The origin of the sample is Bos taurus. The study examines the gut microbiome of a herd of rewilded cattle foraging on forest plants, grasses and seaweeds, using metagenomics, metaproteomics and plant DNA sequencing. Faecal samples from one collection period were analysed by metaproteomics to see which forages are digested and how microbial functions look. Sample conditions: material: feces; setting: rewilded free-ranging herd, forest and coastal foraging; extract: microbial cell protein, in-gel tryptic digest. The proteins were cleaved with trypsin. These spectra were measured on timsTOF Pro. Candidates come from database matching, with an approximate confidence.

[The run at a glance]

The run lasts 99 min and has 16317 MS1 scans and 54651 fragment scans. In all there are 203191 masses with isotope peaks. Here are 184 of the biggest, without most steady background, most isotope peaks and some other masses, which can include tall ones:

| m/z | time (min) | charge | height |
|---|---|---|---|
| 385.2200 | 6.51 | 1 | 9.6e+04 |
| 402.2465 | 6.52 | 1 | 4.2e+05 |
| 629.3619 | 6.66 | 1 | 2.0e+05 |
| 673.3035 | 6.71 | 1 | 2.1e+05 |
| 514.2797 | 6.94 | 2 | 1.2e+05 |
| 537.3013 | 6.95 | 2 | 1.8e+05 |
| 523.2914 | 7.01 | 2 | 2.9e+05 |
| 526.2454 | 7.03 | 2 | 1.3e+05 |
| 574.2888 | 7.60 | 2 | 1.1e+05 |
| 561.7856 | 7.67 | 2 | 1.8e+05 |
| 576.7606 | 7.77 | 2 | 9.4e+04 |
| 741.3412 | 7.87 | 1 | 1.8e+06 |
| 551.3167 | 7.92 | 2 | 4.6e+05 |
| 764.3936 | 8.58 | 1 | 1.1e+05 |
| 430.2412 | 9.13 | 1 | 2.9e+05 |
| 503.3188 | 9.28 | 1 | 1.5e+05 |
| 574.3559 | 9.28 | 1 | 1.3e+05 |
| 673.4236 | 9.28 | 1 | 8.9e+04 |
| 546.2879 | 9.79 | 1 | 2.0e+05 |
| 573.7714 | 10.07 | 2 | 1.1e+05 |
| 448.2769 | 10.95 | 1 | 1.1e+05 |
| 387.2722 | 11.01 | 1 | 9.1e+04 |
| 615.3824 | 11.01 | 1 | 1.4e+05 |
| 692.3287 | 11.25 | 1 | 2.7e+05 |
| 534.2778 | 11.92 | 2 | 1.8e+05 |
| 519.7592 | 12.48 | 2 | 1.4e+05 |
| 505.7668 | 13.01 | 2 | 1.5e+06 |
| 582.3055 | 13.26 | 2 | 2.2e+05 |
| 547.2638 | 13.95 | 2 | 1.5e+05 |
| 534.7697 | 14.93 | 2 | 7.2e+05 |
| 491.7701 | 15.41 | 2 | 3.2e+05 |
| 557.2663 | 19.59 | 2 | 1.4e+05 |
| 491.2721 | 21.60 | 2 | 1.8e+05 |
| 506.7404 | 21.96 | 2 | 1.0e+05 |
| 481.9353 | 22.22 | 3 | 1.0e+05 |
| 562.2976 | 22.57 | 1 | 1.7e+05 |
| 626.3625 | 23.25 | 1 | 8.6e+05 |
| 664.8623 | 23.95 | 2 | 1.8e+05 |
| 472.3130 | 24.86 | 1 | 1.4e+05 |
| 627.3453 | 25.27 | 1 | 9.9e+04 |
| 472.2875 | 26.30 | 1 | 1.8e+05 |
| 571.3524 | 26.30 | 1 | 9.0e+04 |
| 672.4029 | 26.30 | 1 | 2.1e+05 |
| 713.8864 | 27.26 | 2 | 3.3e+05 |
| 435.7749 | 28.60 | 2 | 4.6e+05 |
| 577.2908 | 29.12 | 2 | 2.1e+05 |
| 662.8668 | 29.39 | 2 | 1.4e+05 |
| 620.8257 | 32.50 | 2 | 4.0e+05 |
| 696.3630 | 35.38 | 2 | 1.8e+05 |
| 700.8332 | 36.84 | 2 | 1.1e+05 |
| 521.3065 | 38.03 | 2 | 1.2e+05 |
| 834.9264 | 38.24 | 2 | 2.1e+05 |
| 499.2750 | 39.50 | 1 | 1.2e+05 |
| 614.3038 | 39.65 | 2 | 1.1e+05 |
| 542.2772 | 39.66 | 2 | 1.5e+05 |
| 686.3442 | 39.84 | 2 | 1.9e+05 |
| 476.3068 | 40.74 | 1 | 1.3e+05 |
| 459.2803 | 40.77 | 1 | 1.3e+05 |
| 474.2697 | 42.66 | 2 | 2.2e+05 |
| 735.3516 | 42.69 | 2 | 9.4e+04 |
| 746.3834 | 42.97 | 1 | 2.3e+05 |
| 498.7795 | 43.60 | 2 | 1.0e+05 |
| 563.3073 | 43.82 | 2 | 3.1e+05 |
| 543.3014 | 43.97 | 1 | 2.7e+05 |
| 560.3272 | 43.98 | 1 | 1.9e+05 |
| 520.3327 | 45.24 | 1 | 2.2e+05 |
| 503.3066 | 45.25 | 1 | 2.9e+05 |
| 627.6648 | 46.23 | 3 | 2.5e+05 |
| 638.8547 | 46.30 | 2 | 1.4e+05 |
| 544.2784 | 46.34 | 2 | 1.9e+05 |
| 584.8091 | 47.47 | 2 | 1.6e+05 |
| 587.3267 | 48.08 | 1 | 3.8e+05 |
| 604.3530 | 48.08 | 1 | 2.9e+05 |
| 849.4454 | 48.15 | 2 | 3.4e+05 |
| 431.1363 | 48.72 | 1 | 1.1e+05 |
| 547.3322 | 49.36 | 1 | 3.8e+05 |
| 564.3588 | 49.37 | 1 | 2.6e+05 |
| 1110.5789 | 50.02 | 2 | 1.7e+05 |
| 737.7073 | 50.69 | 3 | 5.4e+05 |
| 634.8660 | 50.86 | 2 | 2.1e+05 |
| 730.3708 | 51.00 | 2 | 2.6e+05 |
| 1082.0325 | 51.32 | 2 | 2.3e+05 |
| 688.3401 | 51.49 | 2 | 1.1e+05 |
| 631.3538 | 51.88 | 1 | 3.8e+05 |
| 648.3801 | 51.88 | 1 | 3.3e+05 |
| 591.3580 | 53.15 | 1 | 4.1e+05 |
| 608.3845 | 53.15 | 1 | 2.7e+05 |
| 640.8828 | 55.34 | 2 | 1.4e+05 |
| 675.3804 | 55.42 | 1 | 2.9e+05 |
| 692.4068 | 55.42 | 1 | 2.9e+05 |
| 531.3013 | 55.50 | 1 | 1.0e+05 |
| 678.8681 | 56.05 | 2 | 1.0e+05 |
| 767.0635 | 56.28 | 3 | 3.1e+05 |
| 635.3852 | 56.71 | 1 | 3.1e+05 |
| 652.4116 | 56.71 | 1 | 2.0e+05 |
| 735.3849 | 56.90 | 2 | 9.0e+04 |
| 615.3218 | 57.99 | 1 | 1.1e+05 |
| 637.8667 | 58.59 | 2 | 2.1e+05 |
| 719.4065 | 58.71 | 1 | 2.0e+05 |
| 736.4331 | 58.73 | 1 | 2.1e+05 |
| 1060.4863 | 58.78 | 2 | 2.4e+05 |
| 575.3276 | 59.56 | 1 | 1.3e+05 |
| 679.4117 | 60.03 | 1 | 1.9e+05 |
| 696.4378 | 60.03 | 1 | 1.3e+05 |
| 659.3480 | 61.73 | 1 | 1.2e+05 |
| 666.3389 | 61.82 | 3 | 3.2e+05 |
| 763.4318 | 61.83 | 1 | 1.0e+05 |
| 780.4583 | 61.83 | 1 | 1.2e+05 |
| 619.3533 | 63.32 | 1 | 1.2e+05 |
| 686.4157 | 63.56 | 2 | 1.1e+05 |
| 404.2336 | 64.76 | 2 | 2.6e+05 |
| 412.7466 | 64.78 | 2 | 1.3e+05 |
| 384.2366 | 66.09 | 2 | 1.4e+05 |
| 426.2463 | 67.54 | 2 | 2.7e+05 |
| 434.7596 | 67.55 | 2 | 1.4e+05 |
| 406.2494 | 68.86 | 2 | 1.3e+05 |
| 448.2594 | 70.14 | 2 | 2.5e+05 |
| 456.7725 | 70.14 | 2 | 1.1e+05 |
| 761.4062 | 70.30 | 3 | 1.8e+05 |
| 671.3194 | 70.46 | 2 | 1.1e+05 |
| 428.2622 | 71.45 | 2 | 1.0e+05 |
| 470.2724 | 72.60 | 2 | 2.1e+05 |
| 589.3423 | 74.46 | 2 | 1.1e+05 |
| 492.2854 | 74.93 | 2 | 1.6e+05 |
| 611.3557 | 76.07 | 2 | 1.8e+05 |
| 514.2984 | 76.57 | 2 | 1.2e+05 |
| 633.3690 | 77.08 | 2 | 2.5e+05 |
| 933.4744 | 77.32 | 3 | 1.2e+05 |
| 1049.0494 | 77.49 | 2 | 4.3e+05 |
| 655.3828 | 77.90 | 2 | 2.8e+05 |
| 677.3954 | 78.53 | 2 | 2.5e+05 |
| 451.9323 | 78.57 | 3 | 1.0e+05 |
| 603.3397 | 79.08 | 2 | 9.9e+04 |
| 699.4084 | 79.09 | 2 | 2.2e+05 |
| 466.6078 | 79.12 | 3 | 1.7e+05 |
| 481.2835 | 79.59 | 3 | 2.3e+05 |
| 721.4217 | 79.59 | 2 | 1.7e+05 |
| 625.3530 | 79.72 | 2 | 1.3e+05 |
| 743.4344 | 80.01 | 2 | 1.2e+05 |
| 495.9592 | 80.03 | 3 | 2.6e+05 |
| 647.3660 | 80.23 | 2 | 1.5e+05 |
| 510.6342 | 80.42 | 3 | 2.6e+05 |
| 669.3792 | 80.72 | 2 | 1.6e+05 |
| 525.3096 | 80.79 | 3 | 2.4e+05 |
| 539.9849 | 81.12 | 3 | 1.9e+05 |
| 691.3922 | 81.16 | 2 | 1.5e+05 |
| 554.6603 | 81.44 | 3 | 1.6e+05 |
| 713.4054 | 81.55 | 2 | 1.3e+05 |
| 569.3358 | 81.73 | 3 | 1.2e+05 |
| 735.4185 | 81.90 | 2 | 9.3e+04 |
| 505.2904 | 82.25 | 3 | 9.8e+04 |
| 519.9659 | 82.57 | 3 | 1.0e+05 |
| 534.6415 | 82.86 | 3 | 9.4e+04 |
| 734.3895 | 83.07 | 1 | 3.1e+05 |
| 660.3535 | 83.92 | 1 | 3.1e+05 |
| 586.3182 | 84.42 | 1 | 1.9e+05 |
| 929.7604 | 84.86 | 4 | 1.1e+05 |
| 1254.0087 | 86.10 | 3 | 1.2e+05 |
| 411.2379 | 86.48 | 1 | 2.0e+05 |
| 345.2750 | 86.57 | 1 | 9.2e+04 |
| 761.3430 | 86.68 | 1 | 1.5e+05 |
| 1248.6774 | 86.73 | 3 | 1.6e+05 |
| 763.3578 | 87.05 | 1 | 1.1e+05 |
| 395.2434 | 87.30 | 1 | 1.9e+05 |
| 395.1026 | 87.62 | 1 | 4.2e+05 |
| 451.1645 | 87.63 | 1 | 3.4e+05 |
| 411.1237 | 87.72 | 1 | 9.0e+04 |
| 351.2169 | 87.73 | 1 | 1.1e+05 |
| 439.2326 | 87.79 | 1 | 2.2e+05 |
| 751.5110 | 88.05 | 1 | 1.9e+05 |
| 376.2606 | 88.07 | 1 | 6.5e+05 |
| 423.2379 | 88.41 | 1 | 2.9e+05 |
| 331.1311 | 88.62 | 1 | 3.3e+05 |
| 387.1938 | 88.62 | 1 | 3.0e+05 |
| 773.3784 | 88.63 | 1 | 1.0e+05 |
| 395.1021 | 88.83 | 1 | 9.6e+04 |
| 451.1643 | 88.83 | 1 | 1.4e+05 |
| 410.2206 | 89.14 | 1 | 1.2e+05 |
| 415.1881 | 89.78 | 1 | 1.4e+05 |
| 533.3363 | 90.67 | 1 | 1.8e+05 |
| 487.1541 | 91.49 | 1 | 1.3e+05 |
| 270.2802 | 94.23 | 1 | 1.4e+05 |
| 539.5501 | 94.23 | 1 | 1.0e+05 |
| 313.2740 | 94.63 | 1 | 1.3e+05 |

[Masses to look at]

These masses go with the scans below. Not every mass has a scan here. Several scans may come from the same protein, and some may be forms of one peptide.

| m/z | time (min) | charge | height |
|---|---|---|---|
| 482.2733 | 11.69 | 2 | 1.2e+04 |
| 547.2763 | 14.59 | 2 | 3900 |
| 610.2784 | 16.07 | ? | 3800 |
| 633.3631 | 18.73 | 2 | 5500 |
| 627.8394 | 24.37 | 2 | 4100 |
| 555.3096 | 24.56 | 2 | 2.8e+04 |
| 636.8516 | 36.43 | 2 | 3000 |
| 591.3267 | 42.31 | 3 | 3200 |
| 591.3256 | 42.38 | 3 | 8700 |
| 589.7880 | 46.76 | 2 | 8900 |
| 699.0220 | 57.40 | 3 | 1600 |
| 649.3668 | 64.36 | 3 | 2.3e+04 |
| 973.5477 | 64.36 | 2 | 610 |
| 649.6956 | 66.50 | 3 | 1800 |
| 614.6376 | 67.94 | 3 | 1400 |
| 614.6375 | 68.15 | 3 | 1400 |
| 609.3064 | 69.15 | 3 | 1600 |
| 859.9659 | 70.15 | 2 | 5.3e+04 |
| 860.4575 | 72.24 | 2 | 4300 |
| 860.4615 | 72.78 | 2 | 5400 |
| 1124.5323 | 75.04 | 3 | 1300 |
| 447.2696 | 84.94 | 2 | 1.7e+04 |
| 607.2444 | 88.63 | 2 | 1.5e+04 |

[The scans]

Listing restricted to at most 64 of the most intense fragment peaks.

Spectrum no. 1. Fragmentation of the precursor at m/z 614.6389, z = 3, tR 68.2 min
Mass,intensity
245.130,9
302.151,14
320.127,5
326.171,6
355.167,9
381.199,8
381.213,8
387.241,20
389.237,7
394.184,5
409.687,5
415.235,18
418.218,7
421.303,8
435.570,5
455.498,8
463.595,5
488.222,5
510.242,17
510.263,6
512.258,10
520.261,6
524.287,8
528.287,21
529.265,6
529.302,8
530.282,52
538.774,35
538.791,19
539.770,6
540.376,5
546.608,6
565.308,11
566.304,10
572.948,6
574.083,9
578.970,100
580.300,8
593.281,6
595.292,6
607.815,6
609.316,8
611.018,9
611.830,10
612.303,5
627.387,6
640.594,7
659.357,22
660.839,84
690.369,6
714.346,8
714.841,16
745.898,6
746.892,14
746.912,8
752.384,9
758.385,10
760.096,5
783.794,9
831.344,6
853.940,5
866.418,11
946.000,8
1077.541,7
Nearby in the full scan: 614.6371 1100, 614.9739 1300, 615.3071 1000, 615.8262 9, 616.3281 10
Potential peptides: no reliable match

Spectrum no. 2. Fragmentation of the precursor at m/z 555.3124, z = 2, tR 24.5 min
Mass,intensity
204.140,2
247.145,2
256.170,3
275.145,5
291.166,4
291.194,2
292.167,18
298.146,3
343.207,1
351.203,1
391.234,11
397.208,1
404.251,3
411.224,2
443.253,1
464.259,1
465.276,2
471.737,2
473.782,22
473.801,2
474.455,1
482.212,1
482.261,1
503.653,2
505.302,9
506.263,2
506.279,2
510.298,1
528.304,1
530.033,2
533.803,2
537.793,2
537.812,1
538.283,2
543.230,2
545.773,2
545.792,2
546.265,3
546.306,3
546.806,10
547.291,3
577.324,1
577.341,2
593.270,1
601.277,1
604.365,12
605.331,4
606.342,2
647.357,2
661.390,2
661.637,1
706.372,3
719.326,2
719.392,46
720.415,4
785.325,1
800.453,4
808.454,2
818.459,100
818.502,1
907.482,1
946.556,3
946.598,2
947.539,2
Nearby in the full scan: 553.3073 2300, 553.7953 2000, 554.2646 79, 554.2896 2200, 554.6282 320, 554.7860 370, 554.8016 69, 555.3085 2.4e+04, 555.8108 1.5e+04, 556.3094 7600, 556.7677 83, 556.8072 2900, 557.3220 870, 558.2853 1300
Potential peptides:
#1 YKVDVTLSGK: very high
From: Triacylglycerol lipase (PNLIP, E1BJQ9)
Explained peaks:
y8: 818.459
y7: 719.392
y9^2: 473.782
b2: 292.167
y6: 604.365
b3: 391.234
precursor-NH3^2: 546.806
y5: 505.302
y3: 291.166
y8-H2O: 800.453
b5: 605.331
precursor-H2O^2: 546.306
y4: 404.251
y9: 946.556
b6: 706.372
y9-NH3^2: 465.276
b4: 506.263
b9^2: 482.261

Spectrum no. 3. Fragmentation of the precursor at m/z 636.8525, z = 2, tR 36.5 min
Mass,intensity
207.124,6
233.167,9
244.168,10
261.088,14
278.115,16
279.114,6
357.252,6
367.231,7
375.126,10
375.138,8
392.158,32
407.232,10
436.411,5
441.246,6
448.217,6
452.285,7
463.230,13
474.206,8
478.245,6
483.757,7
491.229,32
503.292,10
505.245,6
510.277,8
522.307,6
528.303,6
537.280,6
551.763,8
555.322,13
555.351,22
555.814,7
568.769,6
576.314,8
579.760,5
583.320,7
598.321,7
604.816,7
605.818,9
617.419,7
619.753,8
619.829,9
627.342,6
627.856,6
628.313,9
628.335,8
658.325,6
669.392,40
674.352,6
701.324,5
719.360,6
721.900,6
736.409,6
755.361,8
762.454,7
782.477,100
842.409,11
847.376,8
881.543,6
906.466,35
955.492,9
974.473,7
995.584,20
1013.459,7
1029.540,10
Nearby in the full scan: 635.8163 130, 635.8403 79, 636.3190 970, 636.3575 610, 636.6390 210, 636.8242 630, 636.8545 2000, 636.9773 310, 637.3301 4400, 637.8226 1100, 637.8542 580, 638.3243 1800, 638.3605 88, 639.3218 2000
Potential peptides:
#1 YNNVINPTLPK: very high
From: Triacylglycerol lipase (PNLIP, E1BJQ9)
Explained peaks:
y7: 782.477
y6: 669.392
b3: 392.158
b4: 491.229
y5: 555.351
y9: 995.584
b2: 278.115
b2-NH3: 261.088
a4: 463.230
y10^2: 555.322
b3-NH3: 375.126
b9: 1029.540
y2: 244.168
b4-NH3: 474.206
precursor-NH3^2: 628.335
precursor-H2O^2: 627.856
y8: 881.543
y3: 357.252
int NNVI: 441.246
b6-NH3: 701.324

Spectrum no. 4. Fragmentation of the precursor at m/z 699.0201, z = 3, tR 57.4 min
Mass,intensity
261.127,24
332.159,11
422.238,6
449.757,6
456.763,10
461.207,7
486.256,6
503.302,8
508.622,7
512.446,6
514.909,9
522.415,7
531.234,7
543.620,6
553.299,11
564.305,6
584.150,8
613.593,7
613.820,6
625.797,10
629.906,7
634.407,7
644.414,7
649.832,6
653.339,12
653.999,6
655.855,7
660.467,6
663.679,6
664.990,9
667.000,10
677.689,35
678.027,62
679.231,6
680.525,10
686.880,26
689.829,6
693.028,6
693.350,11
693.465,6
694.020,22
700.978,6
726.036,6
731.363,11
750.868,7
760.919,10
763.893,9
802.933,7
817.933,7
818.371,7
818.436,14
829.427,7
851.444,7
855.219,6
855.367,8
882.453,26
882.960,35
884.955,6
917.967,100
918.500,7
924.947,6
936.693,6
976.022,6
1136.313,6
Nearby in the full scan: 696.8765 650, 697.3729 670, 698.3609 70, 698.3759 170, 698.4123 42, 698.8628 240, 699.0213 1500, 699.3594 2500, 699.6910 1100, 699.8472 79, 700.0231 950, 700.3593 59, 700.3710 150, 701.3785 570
Potential peptides:
#1 M(ox)IAEDFPGIGNKVDAVFQK: high
From: Interstitial collagenase (MMP1, P28053)
Explained peaks:
y17^2: 917.967
precursor-CH4SO^3 13C: 678.027
y16^2 13C: 882.960
precursor-CH4SO^3: 677.689
y13^2: 686.880
y16^2: 882.453
b2: 261.127
y10^2: 553.299
b3: 332.159
precursor-NH3^3: 693.350
b4: 461.207
y15^2: 817.933
precursor-H2O^3: 693.028
y3: 422.238

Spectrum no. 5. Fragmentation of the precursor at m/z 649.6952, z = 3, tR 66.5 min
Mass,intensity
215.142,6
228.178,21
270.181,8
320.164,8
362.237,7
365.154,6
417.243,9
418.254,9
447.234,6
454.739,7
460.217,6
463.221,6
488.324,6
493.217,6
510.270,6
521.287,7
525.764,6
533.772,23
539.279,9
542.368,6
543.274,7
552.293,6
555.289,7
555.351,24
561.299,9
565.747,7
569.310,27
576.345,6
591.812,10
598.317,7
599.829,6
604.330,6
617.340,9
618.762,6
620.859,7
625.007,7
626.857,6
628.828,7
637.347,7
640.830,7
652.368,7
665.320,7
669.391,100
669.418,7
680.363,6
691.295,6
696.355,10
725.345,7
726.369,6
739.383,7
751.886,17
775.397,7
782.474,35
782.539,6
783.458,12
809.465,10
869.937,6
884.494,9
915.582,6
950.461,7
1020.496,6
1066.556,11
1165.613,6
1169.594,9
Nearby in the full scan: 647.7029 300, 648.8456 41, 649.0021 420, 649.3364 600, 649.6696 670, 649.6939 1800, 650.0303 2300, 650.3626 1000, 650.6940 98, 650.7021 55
Potential peptides:
#1 VKFLWYN(deam)NVINPTLPK: low
#2 VKFLWYNN(deam)VINPTLPK: low
Same sequence; the site is what is uncertain.
From: Triacylglycerol lipase (PNLIP, E1BJQ9)
Explained peaks for the first candidate:
y6: 669.391
y7: 782.474
y5: 555.351
b8^2: 533.772
b8: 1066.556
y11^2: 637.347
y6-NH3: 652.368
y11-NH3^2: 628.828
b4: 488.324
b9: 1165.613

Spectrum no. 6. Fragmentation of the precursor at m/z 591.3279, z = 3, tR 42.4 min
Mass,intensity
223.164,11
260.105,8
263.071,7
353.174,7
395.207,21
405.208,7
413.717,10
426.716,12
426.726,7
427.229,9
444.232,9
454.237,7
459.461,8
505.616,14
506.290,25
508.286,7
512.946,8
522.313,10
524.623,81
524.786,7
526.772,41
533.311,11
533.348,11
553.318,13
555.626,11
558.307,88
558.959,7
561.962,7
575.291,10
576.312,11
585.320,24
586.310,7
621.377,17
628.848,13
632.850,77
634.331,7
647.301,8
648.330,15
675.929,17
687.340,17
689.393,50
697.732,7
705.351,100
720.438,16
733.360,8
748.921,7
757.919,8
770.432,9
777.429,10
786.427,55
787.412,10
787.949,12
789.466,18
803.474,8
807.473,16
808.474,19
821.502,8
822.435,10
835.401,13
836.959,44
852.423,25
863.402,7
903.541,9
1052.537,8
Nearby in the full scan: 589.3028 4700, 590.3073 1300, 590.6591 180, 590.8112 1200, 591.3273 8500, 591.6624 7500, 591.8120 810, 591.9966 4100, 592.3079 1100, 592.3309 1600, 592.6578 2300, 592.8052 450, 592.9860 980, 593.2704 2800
Potential peptides:
#1 VTGHILVSLFGDKGNSK: very high
From: Triacylglycerol lipase (PNLIP, E1BJQ9)
Explained peaks:
y7: 705.351
y16^3: 558.307
y15^3: 524.623
y12^2: 632.850
y15^2: 786.427
y13^2: 689.393
y16^2: 836.959
y10^2: 526.772
y8: 852.423
precursor-H2O^3: 585.320
b4: 395.207
b8-H2O: 789.466
b6: 621.377
y7-H2O: 687.340
b7: 720.438
b8: 807.473
y6: 648.330
y14^3: 505.616
y8-NH3: 835.401
y8^2: 426.716
y5: 533.311
y11^2: 576.312
y15-H2O^2: 777.429
y14^2: 757.919
y10: 1052.537
b5: 508.286
y4: 405.208
y14-H2O^2: 748.921
y7^2: 353.174

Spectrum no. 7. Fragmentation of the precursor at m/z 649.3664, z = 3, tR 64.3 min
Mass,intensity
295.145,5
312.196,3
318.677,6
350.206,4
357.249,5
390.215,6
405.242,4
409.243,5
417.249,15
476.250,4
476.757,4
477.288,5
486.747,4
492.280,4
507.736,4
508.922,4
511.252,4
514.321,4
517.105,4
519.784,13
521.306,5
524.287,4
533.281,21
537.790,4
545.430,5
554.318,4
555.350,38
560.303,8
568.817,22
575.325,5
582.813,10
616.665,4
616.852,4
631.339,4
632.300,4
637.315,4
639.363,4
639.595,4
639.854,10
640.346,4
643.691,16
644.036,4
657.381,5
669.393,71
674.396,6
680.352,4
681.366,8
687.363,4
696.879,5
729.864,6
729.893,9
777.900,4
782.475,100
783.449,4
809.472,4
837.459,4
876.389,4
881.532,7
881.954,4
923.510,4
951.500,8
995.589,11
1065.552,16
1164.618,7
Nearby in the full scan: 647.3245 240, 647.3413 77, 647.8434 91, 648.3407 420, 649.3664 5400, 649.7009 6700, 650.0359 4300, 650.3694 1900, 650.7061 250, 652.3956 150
Relative to scan 3, this peptide measures about 673.39 Da heavier. Shared peaks include that scan's y3, y5, y6, y7, y8 and y9. Shifted by that mass: scan 3's b2 to 951.500 (b7 here), b3 to 1065.552 (b8 here), b4 to 1164.618 (b9 here).
Potential peptides:
#1 VKFLWYNNVINPTLPK: very high
From: Triacylglycerol lipase (PNLIP, E1BJQ9)
Explained peaks:
y7: 782.475
y6: 669.393
y5: 555.350
b8^2: 533.281
b8: 1065.552
precursor-NH3^3: 643.691
y9: 995.589
b9^2: 582.813
y12^2: 729.893
b7: 951.500
b9: 1164.618
y8: 881.532
b5: 674.396
y3: 357.249
int PTLP: 409.243
b5-NH3: 657.381
b6: 837.459
b10^2: 639.363
b7^2: 476.250
a7: 923.510
b11-H2O^2: 687.363
a6: 809.472

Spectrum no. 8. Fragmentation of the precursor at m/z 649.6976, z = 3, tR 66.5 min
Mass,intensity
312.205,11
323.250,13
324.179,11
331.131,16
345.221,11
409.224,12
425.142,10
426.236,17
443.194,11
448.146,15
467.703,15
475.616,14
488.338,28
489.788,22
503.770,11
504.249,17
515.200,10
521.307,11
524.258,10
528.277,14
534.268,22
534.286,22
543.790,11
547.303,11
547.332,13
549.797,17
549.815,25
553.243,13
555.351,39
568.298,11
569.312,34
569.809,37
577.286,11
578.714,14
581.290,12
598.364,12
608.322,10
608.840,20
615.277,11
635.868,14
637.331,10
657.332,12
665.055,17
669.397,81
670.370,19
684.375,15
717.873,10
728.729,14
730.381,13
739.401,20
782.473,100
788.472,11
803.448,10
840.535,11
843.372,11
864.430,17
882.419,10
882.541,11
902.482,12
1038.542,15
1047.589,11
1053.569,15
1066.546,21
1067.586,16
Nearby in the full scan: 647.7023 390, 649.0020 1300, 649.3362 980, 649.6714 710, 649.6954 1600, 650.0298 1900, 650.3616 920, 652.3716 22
Potential peptides:
#1 VKFLWYN(deam)NVINPTLPK: very low
#2 VKFLWYNN(deam)VINPTLPK: very low
Same sequence; the site is what is uncertain.
From: Triacylglycerol lipase (PNLIP, E1BJQ9), if the peptide is right
Explained peaks for the first candidate:
y7: 782.473
y6: 669.397
y5: 555.351
y9-NH3^2: 489.788
b8: 1066.546
int INPT: 426.236
a8: 1038.542
y12^2: 730.381
y10-NH3^2: 547.303
y11^2: 637.331

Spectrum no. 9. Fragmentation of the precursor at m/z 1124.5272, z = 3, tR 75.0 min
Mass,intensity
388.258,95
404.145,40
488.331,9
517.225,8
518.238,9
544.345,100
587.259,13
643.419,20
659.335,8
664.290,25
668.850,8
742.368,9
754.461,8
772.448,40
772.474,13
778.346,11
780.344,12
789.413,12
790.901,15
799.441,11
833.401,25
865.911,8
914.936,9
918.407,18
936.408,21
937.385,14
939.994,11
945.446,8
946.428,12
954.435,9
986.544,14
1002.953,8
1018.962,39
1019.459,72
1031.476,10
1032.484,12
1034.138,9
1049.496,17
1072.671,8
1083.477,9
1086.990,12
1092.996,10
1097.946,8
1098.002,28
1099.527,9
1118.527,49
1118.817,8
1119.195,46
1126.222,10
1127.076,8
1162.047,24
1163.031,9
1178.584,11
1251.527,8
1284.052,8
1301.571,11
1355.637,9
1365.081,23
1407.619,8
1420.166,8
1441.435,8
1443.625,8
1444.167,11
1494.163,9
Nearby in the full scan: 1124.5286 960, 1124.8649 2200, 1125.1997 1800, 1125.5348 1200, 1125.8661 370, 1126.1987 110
Potential peptides:
#1 (pyro)-QYEIFNGTLKPDSTESNEFDSDVEVGVLQK: very high
From: Triacylglycerol lipase (PNLIP, E1BJQ9)
Explained peaks:
y5: 544.345
y3: 388.258
b18^2 13C: 1019.459
precursor-H2O^3: 1118.527
y7: 772.448
b3: 404.145
b18^2: 1018.962
y20^2: 1098.002
y15^2: 833.401
b5: 664.290
y21^2: 1162.047
b24^2: 1365.081
b8: 936.408
y6: 643.419
b8-H2O: 918.407
b9: 1049.496
y9: 986.544
b9-NH3: 1032.484
b6: 778.346
b9-H2O: 1031.476
b17^2: 954.435
b19-H2O^2: 1083.477
b4: 517.225
y12-H2O^2: 659.335
b17-H2O^2: 945.446

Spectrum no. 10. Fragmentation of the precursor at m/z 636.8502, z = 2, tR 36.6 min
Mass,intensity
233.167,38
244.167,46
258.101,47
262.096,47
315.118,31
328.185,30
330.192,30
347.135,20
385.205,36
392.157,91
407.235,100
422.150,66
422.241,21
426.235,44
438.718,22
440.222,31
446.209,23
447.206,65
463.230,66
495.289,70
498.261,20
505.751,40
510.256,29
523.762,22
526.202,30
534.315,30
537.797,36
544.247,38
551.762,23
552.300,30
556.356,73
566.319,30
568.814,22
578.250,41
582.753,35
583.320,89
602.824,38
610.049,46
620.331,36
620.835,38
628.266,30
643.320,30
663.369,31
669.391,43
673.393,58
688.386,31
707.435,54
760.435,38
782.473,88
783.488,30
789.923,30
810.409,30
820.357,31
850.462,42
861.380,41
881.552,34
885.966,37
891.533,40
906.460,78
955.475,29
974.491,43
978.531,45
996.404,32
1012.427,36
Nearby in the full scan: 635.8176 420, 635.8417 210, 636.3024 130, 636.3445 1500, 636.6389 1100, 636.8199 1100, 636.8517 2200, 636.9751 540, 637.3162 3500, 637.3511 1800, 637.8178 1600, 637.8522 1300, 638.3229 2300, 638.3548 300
Same precursor as scan 3 and at about the same time. Recurring here: scan 3's b3, y2, y6, y7 and y8.
Potential peptides:
#1 YNNVINPTLPK: low
From: Triacylglycerol lipase (PNLIP, E1BJQ9), if the peptide is right
Explained peaks:
b3: 392.157
y7: 782.473
y2: 244.167
y6: 669.391
y8: 881.552

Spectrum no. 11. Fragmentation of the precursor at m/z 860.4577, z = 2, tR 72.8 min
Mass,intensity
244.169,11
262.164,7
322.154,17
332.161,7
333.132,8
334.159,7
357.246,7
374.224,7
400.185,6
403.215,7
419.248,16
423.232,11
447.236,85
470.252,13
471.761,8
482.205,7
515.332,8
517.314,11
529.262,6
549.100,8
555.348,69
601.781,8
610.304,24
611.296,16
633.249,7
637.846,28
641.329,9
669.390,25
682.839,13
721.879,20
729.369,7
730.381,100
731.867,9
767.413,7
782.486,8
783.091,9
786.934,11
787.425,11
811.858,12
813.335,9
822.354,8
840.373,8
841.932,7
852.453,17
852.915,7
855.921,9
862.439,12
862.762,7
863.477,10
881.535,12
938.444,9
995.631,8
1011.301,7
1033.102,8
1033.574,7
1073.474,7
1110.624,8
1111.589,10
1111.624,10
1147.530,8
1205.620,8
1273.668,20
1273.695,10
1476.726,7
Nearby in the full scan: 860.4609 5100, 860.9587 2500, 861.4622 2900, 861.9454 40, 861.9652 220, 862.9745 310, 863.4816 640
Compared with scan 7, this peptide measures about 226.18 Da lighter. The peaks in common include that scan's y3, y5, y6, y7 and y8. Moved by the same mass: that scan's b9 to 938.444 (b7 here).
Potential peptides:
#1 FLWYNN(deam)VINPTLPK: low
#2 FLWYN(deam)NVINPTLPK: low
Same sequence; the site is what is uncertain.
From: Triacylglycerol lipase (PNLIP, E1BJQ9)
Explained peaks for the first candidate:
y12^2: 730.381
b3: 447.236
y5: 555.348
y6: 669.390
b4: 610.304
y11: 1273.668
y12-NH3^2: 721.879
a3: 419.248
y8: 881.535
y2: 244.169
y13^2: 786.934
y10 13C: 1111.624
b7: 938.444
b6-NH3: 822.354
y7: 782.486
y10: 1110.624
b12: 1476.726
y3: 357.246

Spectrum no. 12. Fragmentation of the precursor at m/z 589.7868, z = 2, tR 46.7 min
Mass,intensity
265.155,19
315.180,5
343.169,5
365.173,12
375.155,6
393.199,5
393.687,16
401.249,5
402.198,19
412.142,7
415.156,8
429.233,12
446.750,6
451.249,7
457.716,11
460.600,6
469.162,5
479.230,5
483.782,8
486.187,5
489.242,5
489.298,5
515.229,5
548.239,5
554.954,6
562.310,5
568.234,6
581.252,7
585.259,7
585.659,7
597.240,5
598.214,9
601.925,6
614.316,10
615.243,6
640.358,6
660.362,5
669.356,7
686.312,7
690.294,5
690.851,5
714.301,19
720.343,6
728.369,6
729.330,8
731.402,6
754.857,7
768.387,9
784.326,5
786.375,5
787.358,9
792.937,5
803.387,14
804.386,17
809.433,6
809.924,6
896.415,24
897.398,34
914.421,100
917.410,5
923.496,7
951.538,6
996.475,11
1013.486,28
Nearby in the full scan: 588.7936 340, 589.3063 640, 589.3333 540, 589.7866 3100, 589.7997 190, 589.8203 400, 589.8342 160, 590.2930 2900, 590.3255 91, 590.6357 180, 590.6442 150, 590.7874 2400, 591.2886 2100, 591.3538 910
Potential peptides:
#1 ISVEANDGQVF: very high
From: Triacylglycerol lipase (PNLIP, E1BJQ9)
Explained peaks:
b9: 914.421
b9-NH3: 897.398
b10: 1013.486
b9-H2O: 896.415
y2: 265.155
b4: 429.233
b10-NH3: 996.475
b6: 614.316
b7: 729.330
int NDGQ: 415.156
y5-NH3: 548.239
b8: 786.375

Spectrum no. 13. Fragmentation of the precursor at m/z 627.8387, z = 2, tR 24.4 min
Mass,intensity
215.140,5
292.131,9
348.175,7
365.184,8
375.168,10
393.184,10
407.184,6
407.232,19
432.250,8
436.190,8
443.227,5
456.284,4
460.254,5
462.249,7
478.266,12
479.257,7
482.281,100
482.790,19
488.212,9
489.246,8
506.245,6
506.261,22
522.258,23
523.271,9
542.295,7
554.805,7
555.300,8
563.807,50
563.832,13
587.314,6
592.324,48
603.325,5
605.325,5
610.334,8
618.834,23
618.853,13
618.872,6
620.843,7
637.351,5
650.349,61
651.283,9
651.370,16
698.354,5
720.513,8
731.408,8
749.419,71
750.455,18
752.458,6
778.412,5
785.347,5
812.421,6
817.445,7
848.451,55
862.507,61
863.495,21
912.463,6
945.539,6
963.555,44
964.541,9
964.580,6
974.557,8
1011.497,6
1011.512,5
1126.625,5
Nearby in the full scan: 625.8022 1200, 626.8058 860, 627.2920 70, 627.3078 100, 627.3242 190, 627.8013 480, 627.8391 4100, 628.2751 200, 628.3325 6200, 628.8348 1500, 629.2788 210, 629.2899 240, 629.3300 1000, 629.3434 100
Potential peptides:
#1 AGYTLVKDYPK: very high
From: Hemopexin (HPX, Q3SZV7)
Explained peaks:
y8^2: 482.281
y6: 749.419
y5: 650.349
y7: 862.507
b8: 848.451
y9^2: 563.807
y10^2: 592.324
y8: 963.555
precursor-H2O^2: 618.834
y4: 522.258
b5: 506.261
y3: 407.232
a5: 478.266
b4-H2O: 375.168
b4: 393.184
b3: 292.131
y9-NH3^2: 555.300
y6-H2O: 731.408
a4: 365.184
y9-H2O^2: 554.805
b6-H2O: 587.314
y8-H2O: 945.539
y9: 1126.625
b9: 1011.512
b6: 605.325
int TL: 215.140
int LVKD: 456.284

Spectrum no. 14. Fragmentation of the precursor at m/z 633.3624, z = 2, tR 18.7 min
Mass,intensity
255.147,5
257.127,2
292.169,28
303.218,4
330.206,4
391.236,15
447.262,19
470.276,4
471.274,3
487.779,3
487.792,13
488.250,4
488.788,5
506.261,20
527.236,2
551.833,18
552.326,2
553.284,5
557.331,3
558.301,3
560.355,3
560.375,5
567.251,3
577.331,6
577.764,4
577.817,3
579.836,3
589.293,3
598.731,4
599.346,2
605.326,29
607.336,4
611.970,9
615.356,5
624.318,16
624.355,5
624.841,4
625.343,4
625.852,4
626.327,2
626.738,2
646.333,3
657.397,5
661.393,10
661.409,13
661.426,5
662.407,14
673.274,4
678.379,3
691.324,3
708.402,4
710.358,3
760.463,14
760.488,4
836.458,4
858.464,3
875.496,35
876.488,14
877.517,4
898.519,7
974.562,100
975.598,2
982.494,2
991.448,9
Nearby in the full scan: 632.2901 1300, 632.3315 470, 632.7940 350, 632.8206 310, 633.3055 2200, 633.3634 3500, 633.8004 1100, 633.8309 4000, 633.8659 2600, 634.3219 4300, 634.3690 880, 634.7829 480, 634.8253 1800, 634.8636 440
Against scan 2, this peptide measures about 156.10 Da heavier. Recurring here: that scan's b2, b3, b4 and b5. Moved by the same mass: that scan's y3 to 447.262 (y4 here), y4 to 560.355 (y5 here), y5 to 661.393 (y6 here), y6 to 760.463 (y7 here), y7 to 875.496 (y8 here).
Potential peptides:
#1 YKVDVTLSGKR: very high
From: Triacylglycerol lipase (PNLIP, E1BJQ9)
Explained peaks:
y9: 974.562
y8: 875.496
b5: 605.326
b2: 292.169
b4: 506.261
y4: 447.262
y10^2: 551.833
b3: 391.236
y7: 760.463
y6: 661.393
a5: 577.331
precursor-H2O^2: 624.355
precursor-NH3^2 13C: 625.343
b4-H2O: 488.250
y2: 303.218
precursor-NH3^2: 624.841
y9^2: 487.779
y5: 560.355
y8-NH3: 858.464

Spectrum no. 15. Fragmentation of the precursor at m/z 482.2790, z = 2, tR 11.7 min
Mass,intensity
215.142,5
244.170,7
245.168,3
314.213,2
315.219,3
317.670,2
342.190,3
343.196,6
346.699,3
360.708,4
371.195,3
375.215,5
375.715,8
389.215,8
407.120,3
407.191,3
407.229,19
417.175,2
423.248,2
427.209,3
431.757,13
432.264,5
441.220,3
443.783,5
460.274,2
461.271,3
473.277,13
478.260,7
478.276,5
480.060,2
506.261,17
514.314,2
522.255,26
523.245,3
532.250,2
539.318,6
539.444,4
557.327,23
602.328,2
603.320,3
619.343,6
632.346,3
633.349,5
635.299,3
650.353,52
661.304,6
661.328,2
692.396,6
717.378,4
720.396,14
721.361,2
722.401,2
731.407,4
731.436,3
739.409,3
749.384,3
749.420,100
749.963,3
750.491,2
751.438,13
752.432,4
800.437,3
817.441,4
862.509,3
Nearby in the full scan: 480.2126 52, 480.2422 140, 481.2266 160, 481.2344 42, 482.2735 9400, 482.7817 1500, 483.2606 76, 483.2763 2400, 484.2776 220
Against scan 13, the neutral mass is about 291.12 Da lighter. Recurring here: that scan's y3, y4, y5, y6 and y7. Shifted by that mass: scan 13's b5 to 215.142 (b2 here), b6 to 314.213 (b3 here), b8 to 557.327 (b5 here), b9 to 720.396 (b6 here).
Potential peptides:
#1 TLVKDYPK: very high
From: Hemopexin (HPX, Q3SZV7)
Explained peaks:
y6: 749.420
y5: 650.353
y4: 522.255
b5: 557.327
y3: 407.229
int VKDY: 506.261
b6: 720.396
precursor-H2O^2: 473.277
y7^2: 431.757
a6: 692.396
b5-H2O: 539.318
b2: 215.142
y6^2: 375.215
b7: 817.441
y6-H2O: 731.407
y7: 862.509
int KDY: 407.191
y5-H2O: 632.346
y7-NH3^2: 423.248
b3: 314.213

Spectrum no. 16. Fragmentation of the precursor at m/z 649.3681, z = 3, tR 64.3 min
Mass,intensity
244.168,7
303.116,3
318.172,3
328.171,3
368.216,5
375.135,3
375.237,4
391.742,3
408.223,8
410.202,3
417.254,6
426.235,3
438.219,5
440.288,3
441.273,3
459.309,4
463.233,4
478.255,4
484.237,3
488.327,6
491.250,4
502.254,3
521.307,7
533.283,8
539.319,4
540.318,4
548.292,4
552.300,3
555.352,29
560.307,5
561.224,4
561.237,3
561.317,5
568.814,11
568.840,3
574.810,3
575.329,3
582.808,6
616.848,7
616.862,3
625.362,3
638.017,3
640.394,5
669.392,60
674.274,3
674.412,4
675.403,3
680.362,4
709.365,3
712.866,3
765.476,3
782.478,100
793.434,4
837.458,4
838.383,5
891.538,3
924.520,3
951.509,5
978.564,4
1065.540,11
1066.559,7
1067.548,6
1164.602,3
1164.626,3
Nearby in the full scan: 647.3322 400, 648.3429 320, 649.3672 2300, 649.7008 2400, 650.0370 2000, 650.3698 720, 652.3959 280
The same precursor as scan 7 and at about the same time. Shared peaks include scan 7's b7, b8, b8^2, b9, b9^2, y5, y6 and y7.
Potential peptides:
#1 VKFLWYNNVINPTLPK: very high
From: Triacylglycerol lipase (PNLIP, E1BJQ9)
Explained peaks:
y7: 782.478
y6: 669.392
y5: 555.352
b8: 1065.540
b8^2: 533.283
y2: 244.168
b9^2: 582.808
b4: 488.327
b7: 951.509
b5: 674.412
int LWY: 463.233
b6: 837.458
y9-NH3: 978.564
b3: 375.237
y7^2: 391.742
int INPT: 426.235
b9: 1164.626
y8^2: 441.273
y4-H2O: 440.288

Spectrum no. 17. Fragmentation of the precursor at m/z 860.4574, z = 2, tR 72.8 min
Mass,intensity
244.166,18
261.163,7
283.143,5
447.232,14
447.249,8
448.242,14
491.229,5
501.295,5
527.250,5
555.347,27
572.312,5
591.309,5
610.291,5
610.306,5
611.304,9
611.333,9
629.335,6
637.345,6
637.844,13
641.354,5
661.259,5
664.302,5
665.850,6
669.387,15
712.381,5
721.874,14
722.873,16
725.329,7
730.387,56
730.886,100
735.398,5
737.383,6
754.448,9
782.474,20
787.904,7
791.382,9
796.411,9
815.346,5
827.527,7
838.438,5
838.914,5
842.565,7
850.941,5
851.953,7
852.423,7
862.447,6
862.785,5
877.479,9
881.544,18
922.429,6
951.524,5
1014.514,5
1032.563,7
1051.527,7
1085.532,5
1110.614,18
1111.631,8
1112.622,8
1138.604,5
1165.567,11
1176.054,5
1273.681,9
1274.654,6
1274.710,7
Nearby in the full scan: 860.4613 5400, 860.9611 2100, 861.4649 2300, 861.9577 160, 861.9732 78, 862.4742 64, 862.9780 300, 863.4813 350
Compared with scan 7, this peptide measures about 226.18 Da lighter. The peaks in common include that scan's y5, y6, y7 and y8. Shifted by that mass: that scan's b7 to 725.329 (b5 here).
Potential peptides:
#1 FLWYN(deam)NVINPTLPK: moderate
#2 FLWYNN(deam)VINPTLPK: very low
Same sequence; the site is what is uncertain.
From: Triacylglycerol lipase (PNLIP, E1BJQ9)
Explained peaks for the first candidate:
y12^2: 730.387
y5: 555.347
y7: 782.474
y2: 244.166
y8: 881.544
y10: 1110.614
y6: 669.387
y12-NH3^2: 721.874
b3: 447.232
b9: 1165.567
y11: 1273.681
b2: 261.163
precursor-NH3^2: 851.953
b8: 1051.527
b5: 725.329
y11^2: 637.345
b4: 610.306

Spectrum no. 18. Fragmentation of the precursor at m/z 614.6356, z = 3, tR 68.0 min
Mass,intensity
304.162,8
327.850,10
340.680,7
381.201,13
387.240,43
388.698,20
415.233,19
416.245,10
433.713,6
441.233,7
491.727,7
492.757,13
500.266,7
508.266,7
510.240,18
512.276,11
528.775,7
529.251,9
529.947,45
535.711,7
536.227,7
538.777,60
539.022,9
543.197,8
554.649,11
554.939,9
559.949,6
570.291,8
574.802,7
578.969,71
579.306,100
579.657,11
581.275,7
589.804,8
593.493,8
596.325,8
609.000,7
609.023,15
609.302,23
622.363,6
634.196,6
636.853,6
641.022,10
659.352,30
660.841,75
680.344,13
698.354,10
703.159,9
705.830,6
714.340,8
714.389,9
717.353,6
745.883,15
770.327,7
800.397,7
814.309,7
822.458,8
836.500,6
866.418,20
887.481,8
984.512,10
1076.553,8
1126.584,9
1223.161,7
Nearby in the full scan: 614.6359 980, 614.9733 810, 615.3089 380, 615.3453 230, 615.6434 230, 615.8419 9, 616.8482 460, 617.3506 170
Potential peptides: none found

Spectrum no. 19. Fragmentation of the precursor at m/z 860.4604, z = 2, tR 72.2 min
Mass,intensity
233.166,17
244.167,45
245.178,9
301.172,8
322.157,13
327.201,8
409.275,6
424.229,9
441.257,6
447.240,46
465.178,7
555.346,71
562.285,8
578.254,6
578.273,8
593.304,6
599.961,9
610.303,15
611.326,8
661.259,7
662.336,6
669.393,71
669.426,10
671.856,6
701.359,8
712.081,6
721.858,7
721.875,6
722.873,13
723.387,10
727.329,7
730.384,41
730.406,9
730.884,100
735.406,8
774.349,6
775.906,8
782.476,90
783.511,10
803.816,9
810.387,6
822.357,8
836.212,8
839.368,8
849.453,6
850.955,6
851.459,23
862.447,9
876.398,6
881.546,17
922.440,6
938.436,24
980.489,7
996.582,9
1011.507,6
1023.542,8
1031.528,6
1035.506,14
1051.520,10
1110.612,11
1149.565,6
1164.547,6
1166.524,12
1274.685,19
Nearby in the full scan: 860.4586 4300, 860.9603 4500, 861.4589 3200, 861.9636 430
Against scan 7, this peptide measures about 226.17 Da lighter. Shared peaks include that scan's y5, y6, y7 and y8. Moved by the same mass: that scan's b8 to 839.368 (b6 here), b9 to 938.436 (b7 here).
Potential peptides:
#1 FLWYNN(deam)VINPTLPK: high
#2 FLWYN(deam)NVINPTLPK: very low
Same sequence; the site is what is uncertain.
From: Triacylglycerol lipase (PNLIP, E1BJQ9)
Explained peaks for the first candidate:
y7: 782.476
y6: 669.393
y5: 555.346
b3: 447.240
y2: 244.167
y12^2: 730.384
b7: 938.436
precursor-H2O^2: 851.459
a2: 233.166
y8: 881.546
b4: 610.303
y10: 1110.612
b8: 1051.520
y9: 996.582
int VIN: 327.201
b6-NH3: 822.357
b6: 839.368
y12-NH3^2: 721.875

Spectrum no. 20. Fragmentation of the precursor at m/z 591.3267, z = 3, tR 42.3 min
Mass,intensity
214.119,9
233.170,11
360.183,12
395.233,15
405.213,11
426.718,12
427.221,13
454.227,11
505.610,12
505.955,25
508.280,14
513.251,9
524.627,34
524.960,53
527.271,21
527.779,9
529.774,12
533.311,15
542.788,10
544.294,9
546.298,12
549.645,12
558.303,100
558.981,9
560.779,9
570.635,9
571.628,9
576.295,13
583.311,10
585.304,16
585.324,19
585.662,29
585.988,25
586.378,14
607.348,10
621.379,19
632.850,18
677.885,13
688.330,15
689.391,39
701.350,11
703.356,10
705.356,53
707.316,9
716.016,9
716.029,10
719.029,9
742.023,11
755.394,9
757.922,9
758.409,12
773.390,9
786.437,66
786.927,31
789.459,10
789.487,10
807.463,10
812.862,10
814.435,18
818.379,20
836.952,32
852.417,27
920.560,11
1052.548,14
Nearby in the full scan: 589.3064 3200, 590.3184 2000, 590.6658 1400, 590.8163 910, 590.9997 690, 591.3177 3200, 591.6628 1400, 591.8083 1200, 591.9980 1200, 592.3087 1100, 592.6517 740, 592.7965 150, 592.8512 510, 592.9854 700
The same precursor as scan 6 and at about the same time. The peaks in common include that scan's y10, y12^2, y13^2, y14^2, y15^2, y15^3, y16^2 and y16^3.
Potential peptides:
#1 VTGHILVSLFGDKGNSK: very high
From: Triacylglycerol lipase (PNLIP, E1BJQ9)
Explained peaks:
y16^3: 558.303
y15^2: 786.437
y15^3 13C: 524.960
y7: 705.356
y13^2: 689.391
y15^3: 524.627
y16^2: 836.952
precursor-NH3^3: 585.662
y8: 852.417
b6: 621.379
precursor-H2O^3: 585.324
y12^2: 632.850
y7-NH3: 688.330
y5: 533.311
b8-H2O^2: 395.233
y10: 1052.548
b5: 508.280
y11^2: 576.295
y8^2: 426.718
b9: 920.560
y4: 405.213
b8: 807.463
b8-H2O: 789.459
y14^2: 757.922

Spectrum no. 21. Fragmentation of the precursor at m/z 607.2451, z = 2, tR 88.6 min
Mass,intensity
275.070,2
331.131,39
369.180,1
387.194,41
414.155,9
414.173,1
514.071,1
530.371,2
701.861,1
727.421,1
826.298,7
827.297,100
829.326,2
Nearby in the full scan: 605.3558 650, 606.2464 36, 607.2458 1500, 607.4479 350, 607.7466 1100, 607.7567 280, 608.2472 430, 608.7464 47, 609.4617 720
Potential peptides: no peptide assigned

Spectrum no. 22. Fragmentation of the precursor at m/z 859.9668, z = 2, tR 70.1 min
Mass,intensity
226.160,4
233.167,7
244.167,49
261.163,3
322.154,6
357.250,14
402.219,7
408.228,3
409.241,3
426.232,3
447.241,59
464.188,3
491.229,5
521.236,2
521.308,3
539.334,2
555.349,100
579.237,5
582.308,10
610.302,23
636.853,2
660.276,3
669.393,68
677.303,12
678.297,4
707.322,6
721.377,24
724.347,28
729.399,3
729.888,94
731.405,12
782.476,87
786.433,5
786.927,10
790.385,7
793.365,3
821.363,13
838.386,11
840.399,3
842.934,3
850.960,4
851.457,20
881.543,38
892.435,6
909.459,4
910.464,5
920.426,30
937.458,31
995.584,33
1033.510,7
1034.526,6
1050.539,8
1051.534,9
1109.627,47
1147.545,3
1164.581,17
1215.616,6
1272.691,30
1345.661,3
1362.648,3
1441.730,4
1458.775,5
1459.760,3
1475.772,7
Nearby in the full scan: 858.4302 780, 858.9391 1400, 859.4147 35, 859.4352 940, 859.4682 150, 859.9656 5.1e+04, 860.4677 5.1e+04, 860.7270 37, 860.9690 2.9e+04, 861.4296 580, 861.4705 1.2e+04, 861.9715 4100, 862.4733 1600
Relative to scan 19, the neutral mass is about 0.99 Da lighter. The peaks in common include scan 19's b3, b4, y2, y5, y6, y7 and y8. Moved by the same mass: scan 19's b6 to 838.386, b7 to 937.458, b8 to 1050.539, y9 to 995.584, y10 to 1109.627.
Potential peptides:
#1 FLWYNNVINPTLPK: very high
From: Triacylglycerol lipase (PNLIP, E1BJQ9)
Explained peaks:
y5: 555.349
y12^2: 729.888
y7: 782.476
y6: 669.393
b3: 447.241
y2: 244.167
y10: 1109.627
y8: 881.543
y9: 995.584
b7: 937.458
b7-NH3: 920.426
y11: 1272.691
b5: 724.347
y12-NH3^2: 721.377
b4: 610.302
precursor-NH3^2: 851.457
b9: 1164.581
y3: 357.250
b6-NH3: 821.363
b6: 838.386
a4: 582.308
b8 13C: 1051.534
b8: 1050.539
b8-NH3: 1033.510
b12: 1475.772
a2: 233.167
b5-NH3: 707.322
y13^2: 786.433
y12: 1458.775
precursor-H2O^2: 850.960
a7: 909.459
y12-NH3: 1441.730
b2: 261.163
int PTLP: 409.241
int INPT: 426.232
b11-NH3: 1345.661
b9-NH3: 1147.545
y11^2: 636.853

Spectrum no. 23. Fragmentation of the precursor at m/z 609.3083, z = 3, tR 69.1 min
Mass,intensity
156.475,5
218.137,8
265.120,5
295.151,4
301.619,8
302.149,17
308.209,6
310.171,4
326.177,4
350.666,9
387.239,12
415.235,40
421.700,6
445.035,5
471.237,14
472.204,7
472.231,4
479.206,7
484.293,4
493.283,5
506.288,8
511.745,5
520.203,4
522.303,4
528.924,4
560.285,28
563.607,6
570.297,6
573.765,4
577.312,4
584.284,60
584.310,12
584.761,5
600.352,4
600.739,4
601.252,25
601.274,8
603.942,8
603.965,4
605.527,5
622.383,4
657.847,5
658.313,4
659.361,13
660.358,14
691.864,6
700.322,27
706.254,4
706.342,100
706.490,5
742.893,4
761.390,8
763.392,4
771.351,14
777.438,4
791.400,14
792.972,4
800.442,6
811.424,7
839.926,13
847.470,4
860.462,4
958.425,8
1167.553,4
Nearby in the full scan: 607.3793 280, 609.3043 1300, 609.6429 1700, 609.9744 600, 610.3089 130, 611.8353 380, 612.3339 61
Potential peptides:
#1 FPGIPFPLDAAVEC(cam)HR: very high
From: Hemopexin (HPX, Q3SZV7)
Explained peaks:
y12^2: 706.342
y10^2: 584.284
b4: 415.235
y15^3: 560.285
y5: 700.322
y4: 601.252
b3: 302.149
y6: 771.351
y14^2: 791.400
y15^2: 839.926
b6: 659.361
a4: 387.239
y5^2: 350.666
y3: 472.204
y8^2: 479.206
int PFPLD: 570.297
y7^2: 421.700
y2-NH3: 295.151
y10: 1167.553

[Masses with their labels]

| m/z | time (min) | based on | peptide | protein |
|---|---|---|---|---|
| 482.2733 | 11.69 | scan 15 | TLVKDYPK | HPX |
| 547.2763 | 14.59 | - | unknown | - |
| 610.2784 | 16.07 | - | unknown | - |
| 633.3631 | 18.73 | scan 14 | YKVDVTLSGKR | PNLIP |
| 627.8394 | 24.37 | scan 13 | AGYTLVKDYPK | HPX |
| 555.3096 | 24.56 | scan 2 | YKVDVTLSGK | PNLIP |
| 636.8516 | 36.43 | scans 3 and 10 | YNNVINPTLPK | PNLIP |
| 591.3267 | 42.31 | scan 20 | VTGHILVSLFGDKGNSK | PNLIP |
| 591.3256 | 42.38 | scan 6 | VTGHILVSLFGDKGNSK | PNLIP |
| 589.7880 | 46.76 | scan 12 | ISVEANDGQVF | PNLIP |
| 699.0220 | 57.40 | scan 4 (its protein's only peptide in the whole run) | M(ox)IAEDFPGIGNKVDAVFQK | MMP1 (rests on one peptide) |
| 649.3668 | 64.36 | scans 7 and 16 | VKFLWYNNVINPTLPK | PNLIP |
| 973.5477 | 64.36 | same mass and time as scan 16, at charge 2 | VKFLWYNNVINPTLPK | PNLIP |
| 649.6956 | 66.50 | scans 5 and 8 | VKFLWYN(deam)NVINPTLPK (site uncertain) | PNLIP |
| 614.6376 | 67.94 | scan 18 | unknown | - |
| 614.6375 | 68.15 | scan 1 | unknown | - |
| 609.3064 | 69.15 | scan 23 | FPGIPFPLDAAVEC(cam)HR | HPX |
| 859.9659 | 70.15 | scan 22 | FLWYNNVINPTLPK | PNLIP |
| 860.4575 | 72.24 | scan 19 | FLWYNN(deam)VINPTLPK (site uncertain) | PNLIP |
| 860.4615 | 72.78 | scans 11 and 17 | FLWYN(deam)NVINPTLPK (site uncertain) | PNLIP |
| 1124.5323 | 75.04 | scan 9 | (pyro)-QYEIFNGTLKPDSTESNEFDSDVEVGVLQK | PNLIP |
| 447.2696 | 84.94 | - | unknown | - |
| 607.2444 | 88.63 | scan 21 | unknown | - |

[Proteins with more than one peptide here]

- Scans 2, 3, 5, 6, 7, 9, 11, 12, 14, 16, 17, 19, 20 and 22: 8 peptides of Triacylglycerol lipase (PNLIP, E1BJQ9). These scans cover residues 357-430 and 436-446 of its 465 residues. Scans 8 and 10 may belong here too.
- Scans 13, 15 and 23: 3 peptides of Hemopexin (HPX, Q3SZV7). These scans cover residues 137-152 and 326-336 of its 459 residues.